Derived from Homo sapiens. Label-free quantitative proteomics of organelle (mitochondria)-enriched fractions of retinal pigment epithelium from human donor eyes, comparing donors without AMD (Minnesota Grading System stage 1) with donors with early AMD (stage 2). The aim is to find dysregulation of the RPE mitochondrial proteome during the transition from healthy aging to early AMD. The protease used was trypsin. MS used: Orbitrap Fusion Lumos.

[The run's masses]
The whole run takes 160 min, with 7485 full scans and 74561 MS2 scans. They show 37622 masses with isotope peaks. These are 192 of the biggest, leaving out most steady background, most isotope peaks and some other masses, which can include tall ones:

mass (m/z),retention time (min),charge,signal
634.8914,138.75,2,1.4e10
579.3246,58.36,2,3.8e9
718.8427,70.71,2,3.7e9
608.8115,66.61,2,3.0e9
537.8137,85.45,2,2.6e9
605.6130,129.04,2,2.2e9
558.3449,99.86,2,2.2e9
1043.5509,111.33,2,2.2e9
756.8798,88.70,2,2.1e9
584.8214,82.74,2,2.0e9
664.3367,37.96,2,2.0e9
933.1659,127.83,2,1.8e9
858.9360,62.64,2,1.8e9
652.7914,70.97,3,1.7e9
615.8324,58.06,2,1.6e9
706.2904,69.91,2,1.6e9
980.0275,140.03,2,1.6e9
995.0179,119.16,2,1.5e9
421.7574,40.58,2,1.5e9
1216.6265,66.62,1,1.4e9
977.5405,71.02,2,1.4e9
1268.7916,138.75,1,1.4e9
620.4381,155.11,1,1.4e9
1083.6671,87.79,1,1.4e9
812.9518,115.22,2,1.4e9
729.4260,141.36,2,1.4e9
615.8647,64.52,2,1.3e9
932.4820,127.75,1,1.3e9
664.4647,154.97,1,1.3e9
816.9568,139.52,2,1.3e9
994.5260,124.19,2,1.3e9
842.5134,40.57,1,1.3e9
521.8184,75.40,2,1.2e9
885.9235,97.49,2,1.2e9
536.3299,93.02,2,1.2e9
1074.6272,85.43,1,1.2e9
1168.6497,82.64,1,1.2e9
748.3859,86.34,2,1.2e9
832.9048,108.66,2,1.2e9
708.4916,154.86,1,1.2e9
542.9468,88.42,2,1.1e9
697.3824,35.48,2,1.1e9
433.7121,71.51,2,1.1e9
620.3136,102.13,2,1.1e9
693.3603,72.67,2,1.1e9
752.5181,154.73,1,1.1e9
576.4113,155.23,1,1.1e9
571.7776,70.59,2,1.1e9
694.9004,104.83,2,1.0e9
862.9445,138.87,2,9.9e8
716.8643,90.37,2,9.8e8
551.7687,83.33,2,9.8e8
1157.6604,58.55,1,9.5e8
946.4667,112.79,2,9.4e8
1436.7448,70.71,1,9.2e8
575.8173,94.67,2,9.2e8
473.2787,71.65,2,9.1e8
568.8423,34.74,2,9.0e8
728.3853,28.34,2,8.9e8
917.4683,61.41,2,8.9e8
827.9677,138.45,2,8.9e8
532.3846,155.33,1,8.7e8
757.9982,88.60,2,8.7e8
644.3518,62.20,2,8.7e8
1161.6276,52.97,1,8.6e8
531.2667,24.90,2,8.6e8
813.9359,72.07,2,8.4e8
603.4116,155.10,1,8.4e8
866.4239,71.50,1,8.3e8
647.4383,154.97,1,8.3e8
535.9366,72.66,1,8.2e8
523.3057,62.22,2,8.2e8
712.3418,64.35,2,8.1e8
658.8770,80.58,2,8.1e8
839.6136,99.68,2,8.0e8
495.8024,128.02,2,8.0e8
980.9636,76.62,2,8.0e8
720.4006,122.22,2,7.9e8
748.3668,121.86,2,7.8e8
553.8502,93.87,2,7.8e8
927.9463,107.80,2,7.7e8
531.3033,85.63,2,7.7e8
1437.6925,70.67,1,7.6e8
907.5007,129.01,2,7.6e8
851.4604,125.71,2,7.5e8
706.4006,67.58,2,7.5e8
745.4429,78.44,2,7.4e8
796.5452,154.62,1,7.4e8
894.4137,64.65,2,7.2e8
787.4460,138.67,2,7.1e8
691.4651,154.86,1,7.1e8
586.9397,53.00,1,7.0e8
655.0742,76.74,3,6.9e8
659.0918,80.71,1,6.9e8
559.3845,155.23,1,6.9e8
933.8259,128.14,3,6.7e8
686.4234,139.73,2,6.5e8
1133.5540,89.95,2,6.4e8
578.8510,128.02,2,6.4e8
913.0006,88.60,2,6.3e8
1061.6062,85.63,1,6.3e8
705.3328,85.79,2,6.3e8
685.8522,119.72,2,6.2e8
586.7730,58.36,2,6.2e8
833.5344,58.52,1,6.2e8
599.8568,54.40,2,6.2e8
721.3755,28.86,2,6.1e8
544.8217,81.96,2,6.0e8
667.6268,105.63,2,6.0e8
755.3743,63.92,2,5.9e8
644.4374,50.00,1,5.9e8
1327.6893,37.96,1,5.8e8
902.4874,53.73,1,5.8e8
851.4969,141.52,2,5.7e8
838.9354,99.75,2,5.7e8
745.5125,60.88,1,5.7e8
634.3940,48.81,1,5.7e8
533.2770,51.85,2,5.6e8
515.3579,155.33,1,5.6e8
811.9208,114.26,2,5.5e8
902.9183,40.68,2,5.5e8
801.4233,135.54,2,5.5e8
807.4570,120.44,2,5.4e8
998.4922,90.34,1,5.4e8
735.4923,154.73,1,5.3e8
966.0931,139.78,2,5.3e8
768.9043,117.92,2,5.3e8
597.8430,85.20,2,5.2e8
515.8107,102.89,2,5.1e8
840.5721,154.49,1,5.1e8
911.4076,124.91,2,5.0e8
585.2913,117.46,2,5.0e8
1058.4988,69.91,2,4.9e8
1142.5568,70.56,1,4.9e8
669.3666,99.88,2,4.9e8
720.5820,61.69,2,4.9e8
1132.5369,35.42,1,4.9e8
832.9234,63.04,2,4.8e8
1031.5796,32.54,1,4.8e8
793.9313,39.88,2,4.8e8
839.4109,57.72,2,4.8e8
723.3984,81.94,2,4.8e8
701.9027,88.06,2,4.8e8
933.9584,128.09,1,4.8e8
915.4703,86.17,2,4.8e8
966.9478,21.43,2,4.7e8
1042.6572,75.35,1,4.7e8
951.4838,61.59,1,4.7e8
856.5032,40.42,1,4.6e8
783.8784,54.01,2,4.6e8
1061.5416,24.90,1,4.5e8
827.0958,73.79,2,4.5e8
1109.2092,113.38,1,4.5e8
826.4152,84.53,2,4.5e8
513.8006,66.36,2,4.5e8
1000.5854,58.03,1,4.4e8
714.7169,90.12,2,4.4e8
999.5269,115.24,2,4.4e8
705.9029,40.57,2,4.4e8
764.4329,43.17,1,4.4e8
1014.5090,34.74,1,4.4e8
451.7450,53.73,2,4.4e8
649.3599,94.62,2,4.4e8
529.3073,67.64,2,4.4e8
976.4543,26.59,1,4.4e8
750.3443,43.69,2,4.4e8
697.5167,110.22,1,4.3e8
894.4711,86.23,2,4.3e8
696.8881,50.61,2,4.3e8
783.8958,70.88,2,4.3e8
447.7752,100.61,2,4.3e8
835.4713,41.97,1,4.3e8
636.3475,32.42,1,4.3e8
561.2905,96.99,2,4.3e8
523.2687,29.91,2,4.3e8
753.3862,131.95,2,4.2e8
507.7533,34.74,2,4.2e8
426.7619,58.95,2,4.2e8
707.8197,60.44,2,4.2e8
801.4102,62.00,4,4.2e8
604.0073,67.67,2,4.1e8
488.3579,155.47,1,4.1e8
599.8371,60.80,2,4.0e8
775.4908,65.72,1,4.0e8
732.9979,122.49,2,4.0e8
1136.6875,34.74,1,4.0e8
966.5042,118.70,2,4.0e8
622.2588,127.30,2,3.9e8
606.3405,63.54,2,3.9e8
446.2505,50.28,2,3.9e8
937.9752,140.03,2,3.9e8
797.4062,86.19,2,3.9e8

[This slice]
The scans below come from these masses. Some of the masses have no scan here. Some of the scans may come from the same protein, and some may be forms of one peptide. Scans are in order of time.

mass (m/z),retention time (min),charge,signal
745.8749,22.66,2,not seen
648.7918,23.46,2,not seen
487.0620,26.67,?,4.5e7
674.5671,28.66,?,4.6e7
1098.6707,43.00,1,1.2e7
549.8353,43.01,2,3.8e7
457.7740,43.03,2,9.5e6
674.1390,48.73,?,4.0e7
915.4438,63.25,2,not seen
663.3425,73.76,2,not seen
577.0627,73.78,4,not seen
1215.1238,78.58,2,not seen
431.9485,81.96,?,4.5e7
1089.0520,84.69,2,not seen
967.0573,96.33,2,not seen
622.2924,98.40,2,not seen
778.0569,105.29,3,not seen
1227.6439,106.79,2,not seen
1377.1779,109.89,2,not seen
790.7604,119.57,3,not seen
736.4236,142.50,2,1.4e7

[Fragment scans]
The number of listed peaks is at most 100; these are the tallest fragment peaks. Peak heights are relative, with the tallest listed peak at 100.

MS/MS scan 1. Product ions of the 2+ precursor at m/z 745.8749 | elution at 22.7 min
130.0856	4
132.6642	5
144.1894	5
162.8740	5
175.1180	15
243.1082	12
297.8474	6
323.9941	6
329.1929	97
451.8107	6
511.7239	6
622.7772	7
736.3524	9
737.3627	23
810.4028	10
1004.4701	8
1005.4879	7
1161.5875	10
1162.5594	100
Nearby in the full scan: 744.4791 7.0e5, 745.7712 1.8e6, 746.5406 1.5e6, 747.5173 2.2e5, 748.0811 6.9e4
Match: NGAAGGPRPAPTDGPR [highly likely]
Annotated peaks:
- 1162.5594: b13
- 329.1929: y3
- 737.3627: precursor-NH3++
- 175.1180: y1
- 243.1082: b3
- 810.4028: y8

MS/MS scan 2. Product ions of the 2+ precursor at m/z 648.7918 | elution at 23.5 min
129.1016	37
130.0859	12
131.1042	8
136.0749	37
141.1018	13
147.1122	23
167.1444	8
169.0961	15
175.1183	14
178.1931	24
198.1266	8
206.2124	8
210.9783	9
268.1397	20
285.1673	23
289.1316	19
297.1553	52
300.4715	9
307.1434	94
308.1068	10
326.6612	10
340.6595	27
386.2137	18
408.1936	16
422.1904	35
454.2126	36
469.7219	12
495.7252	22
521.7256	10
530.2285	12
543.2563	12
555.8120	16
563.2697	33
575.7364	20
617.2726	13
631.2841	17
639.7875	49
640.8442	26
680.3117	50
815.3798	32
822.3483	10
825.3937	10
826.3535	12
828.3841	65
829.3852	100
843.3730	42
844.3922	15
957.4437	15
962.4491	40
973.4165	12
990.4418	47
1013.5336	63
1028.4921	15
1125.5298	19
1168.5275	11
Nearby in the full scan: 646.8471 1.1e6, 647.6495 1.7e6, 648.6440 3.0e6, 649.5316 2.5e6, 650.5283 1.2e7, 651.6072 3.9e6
Match: QREEHYFC[+57.0215]K [almost certain]
Annotated peaks:
- 307.1434: y2
- 680.3117: b5
- 639.7875: precursor-H2O++
- 990.4418: b7
- 843.3730: b6
- 962.4491: a7
- 136.0749: Y immonium
- 129.1016: y1-H2O
- 454.2126: y3
- 422.1904: b6++
- 815.3798: a6
- 340.6595: b5++
- 147.1122: y1
- 285.1673: b2
- 495.7252: b7++
- 575.7364: b8++
- 268.1397: b2-NH3
- 289.1316: y2-H2O
- 386.2137: a3
- 617.2726: y4
- 973.4165: b7-NH3
- 543.2563: b4
- 826.3535: b6-NH3
- 130.0859: y1-NH3
- 1168.5275: y8
- 308.1068: internal FC[+57.0215]

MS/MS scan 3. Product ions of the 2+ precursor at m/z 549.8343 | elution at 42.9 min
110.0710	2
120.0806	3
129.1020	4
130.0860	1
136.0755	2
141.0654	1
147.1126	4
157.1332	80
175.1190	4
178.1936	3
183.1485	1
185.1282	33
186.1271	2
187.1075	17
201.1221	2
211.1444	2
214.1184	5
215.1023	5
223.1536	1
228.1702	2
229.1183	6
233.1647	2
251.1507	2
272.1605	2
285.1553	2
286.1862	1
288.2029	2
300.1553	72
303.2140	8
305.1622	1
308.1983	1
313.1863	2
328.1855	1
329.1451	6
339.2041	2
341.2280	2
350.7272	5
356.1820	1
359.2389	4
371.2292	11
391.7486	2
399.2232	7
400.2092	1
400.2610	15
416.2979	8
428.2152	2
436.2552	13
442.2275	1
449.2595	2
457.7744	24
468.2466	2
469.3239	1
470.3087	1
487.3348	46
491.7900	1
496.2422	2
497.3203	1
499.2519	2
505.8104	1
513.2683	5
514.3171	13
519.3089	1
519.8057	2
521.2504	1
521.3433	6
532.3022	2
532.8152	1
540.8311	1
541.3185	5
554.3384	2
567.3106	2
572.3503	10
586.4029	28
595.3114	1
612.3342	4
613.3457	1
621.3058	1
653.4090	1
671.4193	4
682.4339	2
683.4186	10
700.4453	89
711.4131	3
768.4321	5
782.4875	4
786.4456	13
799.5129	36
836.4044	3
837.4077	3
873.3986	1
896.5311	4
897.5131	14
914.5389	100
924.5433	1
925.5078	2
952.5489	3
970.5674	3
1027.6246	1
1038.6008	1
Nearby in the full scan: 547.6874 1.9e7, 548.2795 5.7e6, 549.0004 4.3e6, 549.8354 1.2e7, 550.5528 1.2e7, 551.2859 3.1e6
Match: ALDVNVALRK [almost certain]
Annotated peaks:
- 914.5389: y8
- 700.4453: y6
- 157.1332: a2
- 300.1553: b3
- 487.3348: y4
- 799.5129: y7
- 185.1282: b2
- 586.4029: y5
- 457.7744: y8++
- 187.1075: internal DV-CO
- 400.2610: y7++
- 897.5131: y8-NH3
- 514.3171: y9++
- 371.2292: a4
- 683.4186: y6-NH3
- 416.2979: y3
- 303.2140: y2
- 399.2232: b4
- 229.1183: internal LD
- 329.1451: internal DVN
- 350.7272: y6++
- 214.1184: internal VN
- 513.2683: b5
- 541.3185: precursor-NH3++
- 215.1023: internal DV
- 147.1126: y1
- 782.4875: y7-NH3
- 896.5311: y8-H2O
- 129.1020: y1-H2O
- 612.3342: b6
- 952.5489: b9
- 449.2595: y8-NH3++
- 496.2422: b5-NH3
- 428.2152: internal DVNV
- 272.1605: a3
- 341.2280: internal ALR
- 201.1221: internal LD-CO
- 313.1863: internal VNV
- 391.7486: y7-NH3++
- 285.1553: internal NVA
- 130.0860: y1-NH3
- 595.3114: b6-NH3
- 1027.6246: y9
- 470.3087: y4-NH3
- 328.1855: internal LDV
- 286.1862: y2-NH3
- 469.3239: y4-H2O
- 442.2275: internal LDVN
- 540.8311: precursor-H2O++

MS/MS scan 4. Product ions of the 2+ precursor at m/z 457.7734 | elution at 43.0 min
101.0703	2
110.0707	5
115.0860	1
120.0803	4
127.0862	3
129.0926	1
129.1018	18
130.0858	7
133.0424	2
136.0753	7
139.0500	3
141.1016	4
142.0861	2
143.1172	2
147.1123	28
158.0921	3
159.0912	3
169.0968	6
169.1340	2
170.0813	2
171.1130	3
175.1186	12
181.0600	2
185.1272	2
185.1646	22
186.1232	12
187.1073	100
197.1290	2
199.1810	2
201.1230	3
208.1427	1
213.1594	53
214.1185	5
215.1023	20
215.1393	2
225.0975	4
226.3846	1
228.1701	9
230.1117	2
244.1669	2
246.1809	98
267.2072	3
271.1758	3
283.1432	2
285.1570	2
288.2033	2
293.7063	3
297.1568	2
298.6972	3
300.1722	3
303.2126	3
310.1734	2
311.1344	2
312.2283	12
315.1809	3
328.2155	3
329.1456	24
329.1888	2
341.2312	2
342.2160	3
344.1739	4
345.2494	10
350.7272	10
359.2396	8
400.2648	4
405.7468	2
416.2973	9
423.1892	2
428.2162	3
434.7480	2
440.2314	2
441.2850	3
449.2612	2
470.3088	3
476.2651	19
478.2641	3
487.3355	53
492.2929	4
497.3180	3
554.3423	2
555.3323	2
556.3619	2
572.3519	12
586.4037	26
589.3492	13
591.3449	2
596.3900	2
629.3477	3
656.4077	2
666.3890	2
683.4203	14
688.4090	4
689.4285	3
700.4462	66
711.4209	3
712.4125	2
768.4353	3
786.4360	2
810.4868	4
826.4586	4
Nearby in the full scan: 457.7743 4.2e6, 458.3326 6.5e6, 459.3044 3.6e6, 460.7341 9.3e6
Compared with scan 3, the neutral mass is about 184.12 Da lighter. The two peak together, so the shorter may have broken off the longer in the ion source. Shared peaks include that scan's y1, y2, y3, y4, y5, y6, y6++ and y7++. Moved by the same mass: that scan's b4 to 215.1023 (b2 here), b5 to 329.1456 (b3 here), b6 to 428.2162 (b4 here), b9 to 768.4353 (b7 here).
Match: DVNVALRK [almost certain]
Annotated peaks:
- 187.1073: a2
- 700.4462: y6
- 487.3355: y4
- 147.1123: y1
- 586.4037: y5
- 329.1456: b3
- 215.1023: b2
- 129.1018: y1-H2O
- 683.4203: y6-NH3
- 186.1232: internal VN-CO
- 350.7272: y6++
- 416.2973: y3
- 130.0858: y1-NH3
- 214.1185: internal VN
- 400.2648: y7++
- 428.2162: b4
- 342.2160: y6-NH3++
- 303.2126: y2
- 171.1130: internal VA
- 293.7063: y5++
- 470.3088: y4-NH3
- 768.4353: b7
- 143.1172: internal VA-CO
- 311.1344: b3-H2O
- 285.1570: internal NVA
- 341.2312: internal ALR
- 185.1272: internal AL
- 449.2612: precursor-NH3++

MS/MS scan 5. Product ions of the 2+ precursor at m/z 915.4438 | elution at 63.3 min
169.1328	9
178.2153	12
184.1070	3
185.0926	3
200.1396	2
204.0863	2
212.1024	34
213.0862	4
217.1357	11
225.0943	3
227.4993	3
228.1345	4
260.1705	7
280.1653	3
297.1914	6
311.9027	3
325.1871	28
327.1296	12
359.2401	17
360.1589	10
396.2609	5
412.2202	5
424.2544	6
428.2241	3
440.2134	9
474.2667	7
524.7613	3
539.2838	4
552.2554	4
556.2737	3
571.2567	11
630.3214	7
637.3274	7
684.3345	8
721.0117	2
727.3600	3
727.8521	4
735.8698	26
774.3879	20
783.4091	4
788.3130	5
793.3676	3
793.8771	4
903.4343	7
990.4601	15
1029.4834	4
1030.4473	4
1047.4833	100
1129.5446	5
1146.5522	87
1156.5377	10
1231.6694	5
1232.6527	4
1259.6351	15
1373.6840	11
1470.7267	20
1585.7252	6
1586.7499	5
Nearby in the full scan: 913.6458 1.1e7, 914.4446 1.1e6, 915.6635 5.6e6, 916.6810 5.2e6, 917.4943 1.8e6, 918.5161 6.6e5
Match: IMDPNIVGSEHYDVAR[+14.0157] [highly likely]
Annotated peaks:
- 1047.4833: y9
- 1146.5522: y10
- 212.1024: internal PN
- 325.1871: internal PNI
- 735.8698: y13++
- 1470.7267: y13
- 774.3879: y6
- 359.2401: y3
- 990.4601: y8
- 1259.6351: y11
- 327.1296: internal DPN
- 1373.6840: y12
- 217.1357: a2
- 571.2567: b5
- 360.1589: b3
- 440.2134: internal DPNI
- 684.3345: b6
- 474.2667: y4
- 637.3274: y5
- 903.4343: y7
- 630.3214: y11++
- 260.1705: y2
- 424.2544: internal PNIV
- 213.0862: internal DP
- 783.4091: b7
- 1029.4834: y9-H2O
- 1030.4473: y9-NH3
- 228.1345: internal NI
- 727.3600: y13-NH3++
- 185.0926: internal DP-CO
- 184.1070: internal PN-CO
- 200.1396: internal NI-CO

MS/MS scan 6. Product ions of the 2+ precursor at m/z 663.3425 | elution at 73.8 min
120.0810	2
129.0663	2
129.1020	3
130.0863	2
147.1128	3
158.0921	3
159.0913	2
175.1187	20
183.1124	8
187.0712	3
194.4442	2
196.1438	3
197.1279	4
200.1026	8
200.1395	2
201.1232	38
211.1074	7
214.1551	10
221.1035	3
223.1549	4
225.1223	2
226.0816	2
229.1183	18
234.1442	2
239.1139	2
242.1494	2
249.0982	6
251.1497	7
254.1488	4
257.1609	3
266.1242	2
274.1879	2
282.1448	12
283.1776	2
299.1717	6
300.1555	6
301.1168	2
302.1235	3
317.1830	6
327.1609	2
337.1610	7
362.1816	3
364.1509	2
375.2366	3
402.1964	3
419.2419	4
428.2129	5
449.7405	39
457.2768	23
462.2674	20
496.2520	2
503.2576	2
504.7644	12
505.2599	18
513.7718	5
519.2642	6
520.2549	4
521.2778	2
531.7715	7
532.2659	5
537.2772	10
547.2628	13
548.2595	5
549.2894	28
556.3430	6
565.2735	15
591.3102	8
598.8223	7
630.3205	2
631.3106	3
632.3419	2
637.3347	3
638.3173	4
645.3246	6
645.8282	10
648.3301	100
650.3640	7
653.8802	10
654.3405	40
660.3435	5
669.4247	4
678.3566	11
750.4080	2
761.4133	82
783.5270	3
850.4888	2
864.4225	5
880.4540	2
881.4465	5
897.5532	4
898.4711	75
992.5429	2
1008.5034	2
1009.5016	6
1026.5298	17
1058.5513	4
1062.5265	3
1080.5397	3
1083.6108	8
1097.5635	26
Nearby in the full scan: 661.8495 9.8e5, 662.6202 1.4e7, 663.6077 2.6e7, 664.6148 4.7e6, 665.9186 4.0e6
Match: EVAQHLGESTVR [almost certain]
Annotated peaks:
- 648.3301: y6
- 761.4133: y7
- 898.4711: y8
- 654.3405: precursor-H2O++
- 449.7405: y8++
- 201.1232: a2
- 549.2894: y10++
- 1097.5635: y10
- 462.2674: y4
- 175.1187: y1
- 505.2599: y9-NH3++
- 229.1183: b2
- 1026.5298: y9
- 565.2735: b5
- 547.2628: b5-H2O
- 282.1448: b3-H2O
- 504.7644: y9-H2O++
- 678.3566: b6
- 537.2772: a5
- 200.1026: internal AQ
- 591.3102: y5
- 598.8223: y11++
- 337.1610: internal AQH
- 650.3640: a6
- 211.1074: b2-H2O
- 251.1497: internal HL
- 299.1717: internal VAQ
- 1009.5016: y9-NH3
- 300.1555: b3
- 428.2129: b4
- 660.3435: b6-H2O
- 864.4225: b8
- 513.7718: y9++
- 881.4465: y8-NH3
- 223.1549: internal HL-CO
- 375.2366: y3
- 187.0712: internal GE
- 158.0921: y1-NH3
- 1080.5397: y10-NH3
- 257.1609: y2-NH3
- 631.3106: y6-NH3
- 266.1242: internal QH
- 630.3205: y6-H2O
- 880.4540: y8-H2O
- 274.1879: y2

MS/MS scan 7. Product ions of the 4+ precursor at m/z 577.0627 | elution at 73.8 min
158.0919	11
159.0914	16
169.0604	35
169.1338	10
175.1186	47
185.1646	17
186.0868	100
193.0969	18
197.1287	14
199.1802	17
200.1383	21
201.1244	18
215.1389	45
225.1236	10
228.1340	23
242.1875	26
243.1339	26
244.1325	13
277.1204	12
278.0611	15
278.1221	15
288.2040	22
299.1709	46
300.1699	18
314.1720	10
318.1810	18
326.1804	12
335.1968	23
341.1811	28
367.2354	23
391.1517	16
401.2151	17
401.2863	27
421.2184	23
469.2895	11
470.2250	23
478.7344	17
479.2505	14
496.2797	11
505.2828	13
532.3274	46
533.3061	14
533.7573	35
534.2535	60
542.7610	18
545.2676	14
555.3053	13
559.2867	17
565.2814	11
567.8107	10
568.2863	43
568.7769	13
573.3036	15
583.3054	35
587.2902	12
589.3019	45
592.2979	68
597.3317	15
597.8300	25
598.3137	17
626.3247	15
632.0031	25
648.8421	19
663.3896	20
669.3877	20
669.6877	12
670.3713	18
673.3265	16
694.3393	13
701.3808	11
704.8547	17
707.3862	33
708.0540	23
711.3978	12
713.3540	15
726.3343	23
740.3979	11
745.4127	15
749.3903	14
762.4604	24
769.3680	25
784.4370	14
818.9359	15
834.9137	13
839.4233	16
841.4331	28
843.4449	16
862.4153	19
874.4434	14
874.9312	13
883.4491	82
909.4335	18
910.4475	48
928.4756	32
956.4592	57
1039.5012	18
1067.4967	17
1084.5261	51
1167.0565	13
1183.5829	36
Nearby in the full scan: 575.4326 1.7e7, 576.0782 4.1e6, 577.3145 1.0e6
Match: ANLLKPDKEIVQDGDHMIIR [almost certain]
Annotated peaks:
- 186.0868: b2
- 883.4491: y15++
- 592.2979: y10++
- 534.2535: y9-NH3++
- 956.4592: y8
- 1084.5261: y9
- 175.1186: y1
- 532.3274: y4
- 299.1709: b3
- 589.3019: y15+++
- 215.1389: internal EI-CO
- 1183.5829: y10
- 533.7573: y9-H2O++
- 169.0604: b2-NH3
- 583.3054: internal PDKEI
- 707.3862: y18+++
- 841.4331: y7
- 341.1811: internal KPD
- 401.2863: y3
- 242.1875: internal LK
- 243.1339: internal EI
- 632.0031: y16+++
- 470.2250: y8-NH3++
- 335.1968: y5++
- 421.2184: y7++
- 228.1340: internal NL
- 288.2040: y2
- 200.1383: internal NL-CO
- 669.3877: y5
- 648.8421: y11++
- 542.7610: y9++
- 704.8547: y12-NH3++
- 1067.4967: y9-NH3
- 478.7344: y8++
- 745.4127: y19+++
- 713.3540: y12++
- 818.9359: b15++
- 874.4434: y15-H2O++
- 874.9312: y15-NH3++
- 505.2828: b9++
- 834.9137: y14++
- 669.6877: y17+++
- 496.2797: b9-H2O++
- 158.0919: a2
- 225.1236: internal EI-H2O

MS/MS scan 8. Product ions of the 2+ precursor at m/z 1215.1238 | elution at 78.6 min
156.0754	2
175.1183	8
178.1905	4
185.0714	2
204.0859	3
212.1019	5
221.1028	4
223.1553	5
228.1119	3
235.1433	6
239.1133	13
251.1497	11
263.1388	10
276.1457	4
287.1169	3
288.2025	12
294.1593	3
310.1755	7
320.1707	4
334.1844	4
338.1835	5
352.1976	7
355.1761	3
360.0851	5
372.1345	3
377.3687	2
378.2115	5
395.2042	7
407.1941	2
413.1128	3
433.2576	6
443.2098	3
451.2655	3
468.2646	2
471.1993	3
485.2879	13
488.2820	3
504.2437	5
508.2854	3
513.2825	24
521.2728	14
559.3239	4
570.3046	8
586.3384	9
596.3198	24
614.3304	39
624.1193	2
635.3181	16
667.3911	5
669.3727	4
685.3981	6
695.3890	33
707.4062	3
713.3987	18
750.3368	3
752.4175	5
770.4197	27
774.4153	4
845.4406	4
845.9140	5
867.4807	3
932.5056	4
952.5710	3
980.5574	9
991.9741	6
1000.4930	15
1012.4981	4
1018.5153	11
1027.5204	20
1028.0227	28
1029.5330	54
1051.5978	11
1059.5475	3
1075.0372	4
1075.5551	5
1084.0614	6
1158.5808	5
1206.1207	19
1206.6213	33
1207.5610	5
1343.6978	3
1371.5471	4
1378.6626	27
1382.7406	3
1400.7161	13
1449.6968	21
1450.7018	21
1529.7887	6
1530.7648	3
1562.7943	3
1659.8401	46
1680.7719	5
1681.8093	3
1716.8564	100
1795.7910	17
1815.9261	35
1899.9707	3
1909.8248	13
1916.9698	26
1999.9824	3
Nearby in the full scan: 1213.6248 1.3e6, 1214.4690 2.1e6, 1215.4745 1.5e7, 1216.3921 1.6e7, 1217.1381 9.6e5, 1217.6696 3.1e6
Match: YVIHTVGPIAYGEPSASQAAELR [almost certain]
Annotated peaks:
- 1716.8564: y17
- 1029.5330: y10
- 1659.8401: y16
- 614.3304: b5
- 1815.9261: y18
- 695.3890: b6-H2O
- 1206.6213: precursor-NH3++
- 1028.0227: y20++ isotope
- 1378.6626: y13
- 770.4197: b7
- 1916.9698: y19
- 513.2825: b4
- 596.3198: b5-H2O
- 1450.7018: y14 isotope
- 1449.6968: y14
- 1027.5204: y20++
- 1206.1207: precursor-H2O++
- 713.3987: b6
- 239.1133: internal HT
- 1400.7161: b13
- 485.2879: a4
- 288.2025: y2
- 1018.5153: y20-H2O++
- 251.1497: internal IH
- 1051.5978: b10
- 263.1388: b2
- 980.5574: b9
- 586.3384: a5
- 175.1183: y1
- 352.1976: internal IHT
- 395.2042: internal HTVG
- 1084.0614: y21++
- 235.1433: a2
- 752.4175: b7-H2O
- 1075.5551: y21-NH3++
- 223.1553: internal IH-CO
- 1158.5808: y11
- 338.1835: internal HTV
- 559.3239: y5
- 669.3727: y6-H2O
- 774.4153: y7
- 221.1028: internal HT-H2O
- 845.4406: y8
- 1012.4981: y10-NH3
- 320.1707: internal HTV-H2O
- 1562.7943: y15
- 451.2655: internal VIHT
- 867.4807: b8
- 488.2820: y4

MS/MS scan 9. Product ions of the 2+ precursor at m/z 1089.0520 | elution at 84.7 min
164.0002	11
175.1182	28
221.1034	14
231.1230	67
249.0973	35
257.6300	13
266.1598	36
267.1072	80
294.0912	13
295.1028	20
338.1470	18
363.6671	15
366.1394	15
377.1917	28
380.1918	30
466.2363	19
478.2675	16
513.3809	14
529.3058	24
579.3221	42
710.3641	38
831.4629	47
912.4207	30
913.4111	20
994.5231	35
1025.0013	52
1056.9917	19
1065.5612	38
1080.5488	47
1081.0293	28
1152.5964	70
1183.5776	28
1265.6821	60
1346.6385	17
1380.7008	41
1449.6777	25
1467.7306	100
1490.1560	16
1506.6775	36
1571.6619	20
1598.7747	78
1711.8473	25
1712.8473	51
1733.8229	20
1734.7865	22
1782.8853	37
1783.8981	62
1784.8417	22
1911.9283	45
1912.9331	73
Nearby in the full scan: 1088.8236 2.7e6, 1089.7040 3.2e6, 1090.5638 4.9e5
Match: KHEALMSDLSAYGSSIQALR [almost certain]
Annotated peaks:
- 1467.7306: y14
- 267.1072: internal HE
- 1598.7747: y15
- 1912.9331: y18 isotope
- 1152.5964: y11
- 1783.8981: y17 isotope
- 1265.6821: y12
- 1025.0013: y19++
- 1712.8473: y16 isotope
- 1080.5488: precursor-NH3++
- 831.4629: y8
- 1911.9283: y18
- 579.3221: b5
- 1380.7008: y13
- 1065.5612: y10
- 710.3641: b6
- 1782.8853: y17
- 266.1598: b2
- 249.0973: internal HE-H2O
- 994.5231: y9
- 912.4207: b8
- 1183.5776: b11
- 175.1182: y1
- 377.1917: b3-H2O
- 1711.8473: y16
- 466.2363: b4
- 1346.6385: b12

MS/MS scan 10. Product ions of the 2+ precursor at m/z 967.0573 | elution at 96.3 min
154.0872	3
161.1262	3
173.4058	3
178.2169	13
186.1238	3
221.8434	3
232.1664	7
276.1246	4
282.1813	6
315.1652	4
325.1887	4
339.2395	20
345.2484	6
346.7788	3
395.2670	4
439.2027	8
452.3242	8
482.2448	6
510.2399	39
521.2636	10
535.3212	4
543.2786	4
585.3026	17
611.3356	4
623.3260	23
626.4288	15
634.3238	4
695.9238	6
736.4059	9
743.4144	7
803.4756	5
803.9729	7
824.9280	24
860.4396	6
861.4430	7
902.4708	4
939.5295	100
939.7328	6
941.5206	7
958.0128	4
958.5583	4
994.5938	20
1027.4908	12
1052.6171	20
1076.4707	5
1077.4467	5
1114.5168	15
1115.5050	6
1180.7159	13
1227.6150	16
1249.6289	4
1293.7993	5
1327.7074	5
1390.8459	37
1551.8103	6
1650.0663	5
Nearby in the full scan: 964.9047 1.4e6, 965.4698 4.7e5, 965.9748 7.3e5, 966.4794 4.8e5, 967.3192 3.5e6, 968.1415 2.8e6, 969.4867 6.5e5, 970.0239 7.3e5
Match: VLDSGAPIKIPVGPE[+14.0157]TLGR [less likely]; VLDSGAPIKIPVGPETLGR[+14.0157] [less likely]
The fragments leave the site open.
Annotated peaks under the best match:
- 939.5295: y9
- 1390.8459: y13
- 1052.6171: y10
- 994.5938: b10
- 339.2395: internal PIK
- 1180.7159: y11
- 452.3242: internal PIKI
- 803.9729: y16++ isotope
- 743.4144: y7
- 282.1813: internal API
- 695.9238: y13++
- 803.4756: y16++
- 1293.7993: y12
- 958.5583: precursor-NH3++
- 543.2786: b6

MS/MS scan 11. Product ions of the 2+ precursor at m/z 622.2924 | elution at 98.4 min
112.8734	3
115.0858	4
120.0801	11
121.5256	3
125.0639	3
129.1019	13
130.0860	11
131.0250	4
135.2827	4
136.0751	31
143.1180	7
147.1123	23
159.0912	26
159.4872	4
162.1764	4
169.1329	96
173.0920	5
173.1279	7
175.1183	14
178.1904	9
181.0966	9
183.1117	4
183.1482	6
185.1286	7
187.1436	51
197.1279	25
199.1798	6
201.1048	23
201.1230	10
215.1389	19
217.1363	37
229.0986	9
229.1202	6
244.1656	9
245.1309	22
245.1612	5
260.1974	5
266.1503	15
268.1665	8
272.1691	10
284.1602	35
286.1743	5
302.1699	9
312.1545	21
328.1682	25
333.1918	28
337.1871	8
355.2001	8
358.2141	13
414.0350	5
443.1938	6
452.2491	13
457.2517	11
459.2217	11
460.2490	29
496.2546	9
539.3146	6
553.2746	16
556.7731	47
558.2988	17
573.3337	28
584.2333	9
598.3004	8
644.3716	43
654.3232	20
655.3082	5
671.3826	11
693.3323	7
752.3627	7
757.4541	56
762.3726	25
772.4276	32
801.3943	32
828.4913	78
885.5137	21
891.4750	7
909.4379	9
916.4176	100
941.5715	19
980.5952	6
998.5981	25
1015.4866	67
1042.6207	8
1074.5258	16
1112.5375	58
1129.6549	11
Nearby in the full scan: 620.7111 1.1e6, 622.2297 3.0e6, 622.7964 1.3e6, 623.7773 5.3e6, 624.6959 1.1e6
Match: MPVDFTGYWK [almost certain]
Annotated peaks:
- 916.4176: y7
- 1015.4866: y8
- 1112.5375: y9
- 556.7731: y9++
- 801.3943: y6
- 136.0751: Y immonium
- 333.1918: y2
- 159.0912: W immonium
- 328.1682: b3
- 147.1123: y1
- 201.1048: a2
- 312.1545: internal PVD
- 654.3232: y5
- 553.2746: y4
- 129.1019: y1-H2O
- 130.0860: y1-NH3
- 120.0801: F immonium
- 459.2217: internal PVDF
- 229.0986: b2
- 496.2546: y3
- 443.1938: b4
Probable second peptide in the scan: LSTIALALGVER, charge 2, m/z 621.87; its peaks: y1 175.1183, b2 201.1230, b3 302.1699, y4 460.2490, y5 573.3337, y6 644.3716, y7 757.4541, y8 828.4913, y9 941.5715, y10 1042.6207, y11 1129.6549

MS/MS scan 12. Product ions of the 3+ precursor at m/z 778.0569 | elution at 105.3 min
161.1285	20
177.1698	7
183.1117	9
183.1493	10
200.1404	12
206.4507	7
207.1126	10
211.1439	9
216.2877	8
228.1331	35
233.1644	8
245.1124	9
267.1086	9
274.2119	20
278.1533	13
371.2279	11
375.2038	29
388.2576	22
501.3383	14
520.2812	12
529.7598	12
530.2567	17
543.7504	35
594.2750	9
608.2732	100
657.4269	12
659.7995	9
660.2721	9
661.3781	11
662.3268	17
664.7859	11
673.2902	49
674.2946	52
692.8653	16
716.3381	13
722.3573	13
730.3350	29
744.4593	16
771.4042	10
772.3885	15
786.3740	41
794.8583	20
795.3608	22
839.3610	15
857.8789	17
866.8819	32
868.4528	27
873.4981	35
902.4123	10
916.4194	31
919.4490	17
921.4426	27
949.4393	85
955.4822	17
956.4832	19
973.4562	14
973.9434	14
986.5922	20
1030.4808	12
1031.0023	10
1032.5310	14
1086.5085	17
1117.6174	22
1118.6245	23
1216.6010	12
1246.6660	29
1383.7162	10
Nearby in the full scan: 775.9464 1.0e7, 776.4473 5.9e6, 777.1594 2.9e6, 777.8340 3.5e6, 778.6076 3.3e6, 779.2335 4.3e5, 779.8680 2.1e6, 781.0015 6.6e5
Match: unassigned

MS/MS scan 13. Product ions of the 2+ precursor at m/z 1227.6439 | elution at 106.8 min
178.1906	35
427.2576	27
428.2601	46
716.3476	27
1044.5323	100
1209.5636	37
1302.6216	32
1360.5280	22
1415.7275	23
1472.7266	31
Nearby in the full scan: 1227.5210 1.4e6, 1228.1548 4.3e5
Match: LLEALLQEAGLEEPPVQHSSHR as its M+1 isotope [about even]
Annotated peaks:
- 1044.5323: y9
- 1302.6216: y11
- 1472.7266: y13
- 427.2576: b4
- 1415.7275: y12

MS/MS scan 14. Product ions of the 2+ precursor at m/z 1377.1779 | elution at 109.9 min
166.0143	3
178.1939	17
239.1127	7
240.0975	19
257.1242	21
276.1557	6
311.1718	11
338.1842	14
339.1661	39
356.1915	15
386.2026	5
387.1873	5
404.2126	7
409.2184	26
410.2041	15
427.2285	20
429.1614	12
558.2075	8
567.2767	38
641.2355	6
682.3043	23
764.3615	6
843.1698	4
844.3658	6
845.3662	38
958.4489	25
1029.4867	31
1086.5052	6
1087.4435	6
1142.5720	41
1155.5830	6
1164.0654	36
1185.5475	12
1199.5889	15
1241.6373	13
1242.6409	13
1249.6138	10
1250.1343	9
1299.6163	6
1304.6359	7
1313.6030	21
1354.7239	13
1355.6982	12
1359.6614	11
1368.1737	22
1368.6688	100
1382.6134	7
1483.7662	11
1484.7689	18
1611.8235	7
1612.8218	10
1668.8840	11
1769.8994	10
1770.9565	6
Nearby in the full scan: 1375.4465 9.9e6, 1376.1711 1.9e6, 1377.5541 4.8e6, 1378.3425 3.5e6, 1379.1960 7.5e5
Match: QQVAPTDDETGKELVLALYDYQEK [almost certain]
Annotated peaks:
- 1368.6688: precursor-NH3++
- 1142.5720: y9
- 339.1661: b3-NH3
- 567.2767: y4
- 845.3662: y6
- 1164.0654: y20++
- 1029.4867: y8
- 409.2184: b4-H2O
- 958.4489: y7
- 682.3043: y5
- 1368.1737: precursor-H2O++
- 257.1242: b2
- 427.2285: b4
- 240.0975: b2-NH3
- 1484.7689: y12 isotope
- 410.2041: b4-NH3
- 356.1915: b3
- 1199.5889: y21++
- 338.1842: b3-H2O
- 1354.7239: y11
- 1242.6409: y10 isotope
- 1241.6373: y10
- 429.1614: internal PTDD
- 1668.8840: y14
- 1483.7662: y12
- 558.2075: internal PTDDE
- 404.2126: y3
- 1382.6134: b13-NH3
- 1304.6359: y23-NH3++
- 239.1127: b2-H2O
- 276.1557: y2
- 386.2026: y3-H2O
- 387.1873: y3-NH3

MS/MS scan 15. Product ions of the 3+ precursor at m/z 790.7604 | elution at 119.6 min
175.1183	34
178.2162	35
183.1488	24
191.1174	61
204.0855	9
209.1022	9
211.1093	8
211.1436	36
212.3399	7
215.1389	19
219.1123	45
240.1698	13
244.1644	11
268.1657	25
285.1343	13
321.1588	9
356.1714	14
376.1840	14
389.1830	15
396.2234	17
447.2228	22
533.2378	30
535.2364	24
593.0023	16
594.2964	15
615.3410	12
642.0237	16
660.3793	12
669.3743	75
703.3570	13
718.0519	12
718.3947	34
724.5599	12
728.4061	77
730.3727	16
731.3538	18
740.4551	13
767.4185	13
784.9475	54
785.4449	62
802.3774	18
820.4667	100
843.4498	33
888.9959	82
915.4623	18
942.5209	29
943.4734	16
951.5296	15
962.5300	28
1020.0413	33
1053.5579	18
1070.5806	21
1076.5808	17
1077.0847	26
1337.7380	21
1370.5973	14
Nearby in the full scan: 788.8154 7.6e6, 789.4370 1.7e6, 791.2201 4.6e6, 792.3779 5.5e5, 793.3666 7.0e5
Match: AFLDFHALPYQVVEVNPVRR [highly likely]
Annotated peaks:
- 820.4667: y14++
- 888.9959: y15++
- 728.4061: y12++
- 785.4449: y13++ isotope
- 191.1174: a2
- 784.9475: y13++
- 219.1123: b2
- 211.1436: internal LP
- 175.1183: y1
- 1020.0413: y17++
- 962.5300: y16++
- 1077.0847: y18++ isotope
- 183.1488: internal LP-CO
- 447.2228: b4
- 731.3538: b6
- 915.4623: b8
- 1076.5808: y18++
- 951.5296: y8-NH3
- 594.2964: b5
- 389.1830: internal PYQ
- 376.1840: internal FLD
- 356.1714: internal FHA
- 285.1343: internal FH
- 703.3570: a6
- 740.4551: y6
- 209.1022: internal HA

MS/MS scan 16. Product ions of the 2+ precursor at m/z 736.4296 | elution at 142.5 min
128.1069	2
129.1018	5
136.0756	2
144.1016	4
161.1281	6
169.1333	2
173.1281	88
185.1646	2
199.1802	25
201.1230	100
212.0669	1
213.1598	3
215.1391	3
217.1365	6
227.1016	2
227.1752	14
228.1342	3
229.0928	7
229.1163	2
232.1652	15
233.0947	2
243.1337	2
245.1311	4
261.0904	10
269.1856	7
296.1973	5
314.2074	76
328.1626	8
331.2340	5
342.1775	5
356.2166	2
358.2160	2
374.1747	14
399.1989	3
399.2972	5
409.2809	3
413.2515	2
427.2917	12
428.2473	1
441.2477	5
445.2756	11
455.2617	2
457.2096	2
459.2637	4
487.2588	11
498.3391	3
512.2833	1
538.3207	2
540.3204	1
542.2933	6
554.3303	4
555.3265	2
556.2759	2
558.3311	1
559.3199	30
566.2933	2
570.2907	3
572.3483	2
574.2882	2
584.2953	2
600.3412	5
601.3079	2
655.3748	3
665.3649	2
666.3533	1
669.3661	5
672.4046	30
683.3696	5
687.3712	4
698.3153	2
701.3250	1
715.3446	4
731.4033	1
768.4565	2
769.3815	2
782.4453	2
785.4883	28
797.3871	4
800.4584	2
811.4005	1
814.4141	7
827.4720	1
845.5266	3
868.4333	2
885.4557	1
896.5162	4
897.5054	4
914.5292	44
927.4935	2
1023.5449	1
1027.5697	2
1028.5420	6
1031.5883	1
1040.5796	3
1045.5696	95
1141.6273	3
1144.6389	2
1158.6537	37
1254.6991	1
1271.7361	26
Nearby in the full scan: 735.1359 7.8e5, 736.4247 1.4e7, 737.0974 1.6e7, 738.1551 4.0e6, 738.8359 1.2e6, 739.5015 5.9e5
Match: no confident match

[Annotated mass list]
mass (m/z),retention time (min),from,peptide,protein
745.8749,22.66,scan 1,NGAAGGPRPAPTDGPR,CERS4
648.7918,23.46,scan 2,QREEHYFC[+57.0215]K,MACROD1
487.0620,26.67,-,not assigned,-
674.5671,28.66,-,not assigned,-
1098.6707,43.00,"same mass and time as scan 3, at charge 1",ALDVNVALRK,RBP1
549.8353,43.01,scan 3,ALDVNVALRK,RBP1
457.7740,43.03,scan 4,DVNVALRK,RBP1
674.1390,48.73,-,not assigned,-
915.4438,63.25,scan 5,IMDPNIVGSEHYDVAR[+14.0157],ATP5F1B
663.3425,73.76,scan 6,EVAQHLGESTVR,ATP5F1B
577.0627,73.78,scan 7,ANLLKPDKEIVQDGDHMIIR,RBP1
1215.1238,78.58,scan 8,YVIHTVGPIAYGEPSASQAAELR,MACROD1
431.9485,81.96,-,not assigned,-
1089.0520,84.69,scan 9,KHEALMSDLSAYGSSIQALR,SPTAN1
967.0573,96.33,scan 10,VLDSGAPIKIPVGPE[+14.0157]TLGR (only a guess),"ATP5F1B, if the peptide is right"
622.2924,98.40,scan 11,MPVDFTGYWK,RBP1
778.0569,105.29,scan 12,not assigned,-
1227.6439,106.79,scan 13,LLEALLQEAGLEEPPVQHSSHR as its M+1 isotope (uncertain),"ABCA7, if the peptide is right"
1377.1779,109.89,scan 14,QQVAPTDDETGKELVLALYDYQEK,SPTAN1
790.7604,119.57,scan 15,AFLDFHALPYQVVEVNPVRR,PTGES2
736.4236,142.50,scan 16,not assigned,-

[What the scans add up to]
- Scans 2 and 8: 2 peptides of ADP-ribose glycohydrolase MACROD1 (MACROD1, Q9BQ69). These scans cover residues 109-117 and 222-244 of its 325 residues.
- Scans 3, 4, 7 and 11: 4 peptides of Retinol-binding protein 1 (RBP1, P09455). These scans cover residues 1-10, 23-32 and 34-53 of its 135 residues.
- Scans 5 and 6: 2 peptides of ATP synthase F(1) complex subunit beta, mitochondrial (ATP5F1B, P06576). These scans cover residues 98-109 and 407-422 of its 529 residues. Scan 10 may belong here too.
- Scans 9 and 14: 2 peptides of Spectrin alpha chain, non-erythrocytic 1 (SPTAN1, Q13813). These scans cover residues 931-950 and 958-981 of its 2472 residues.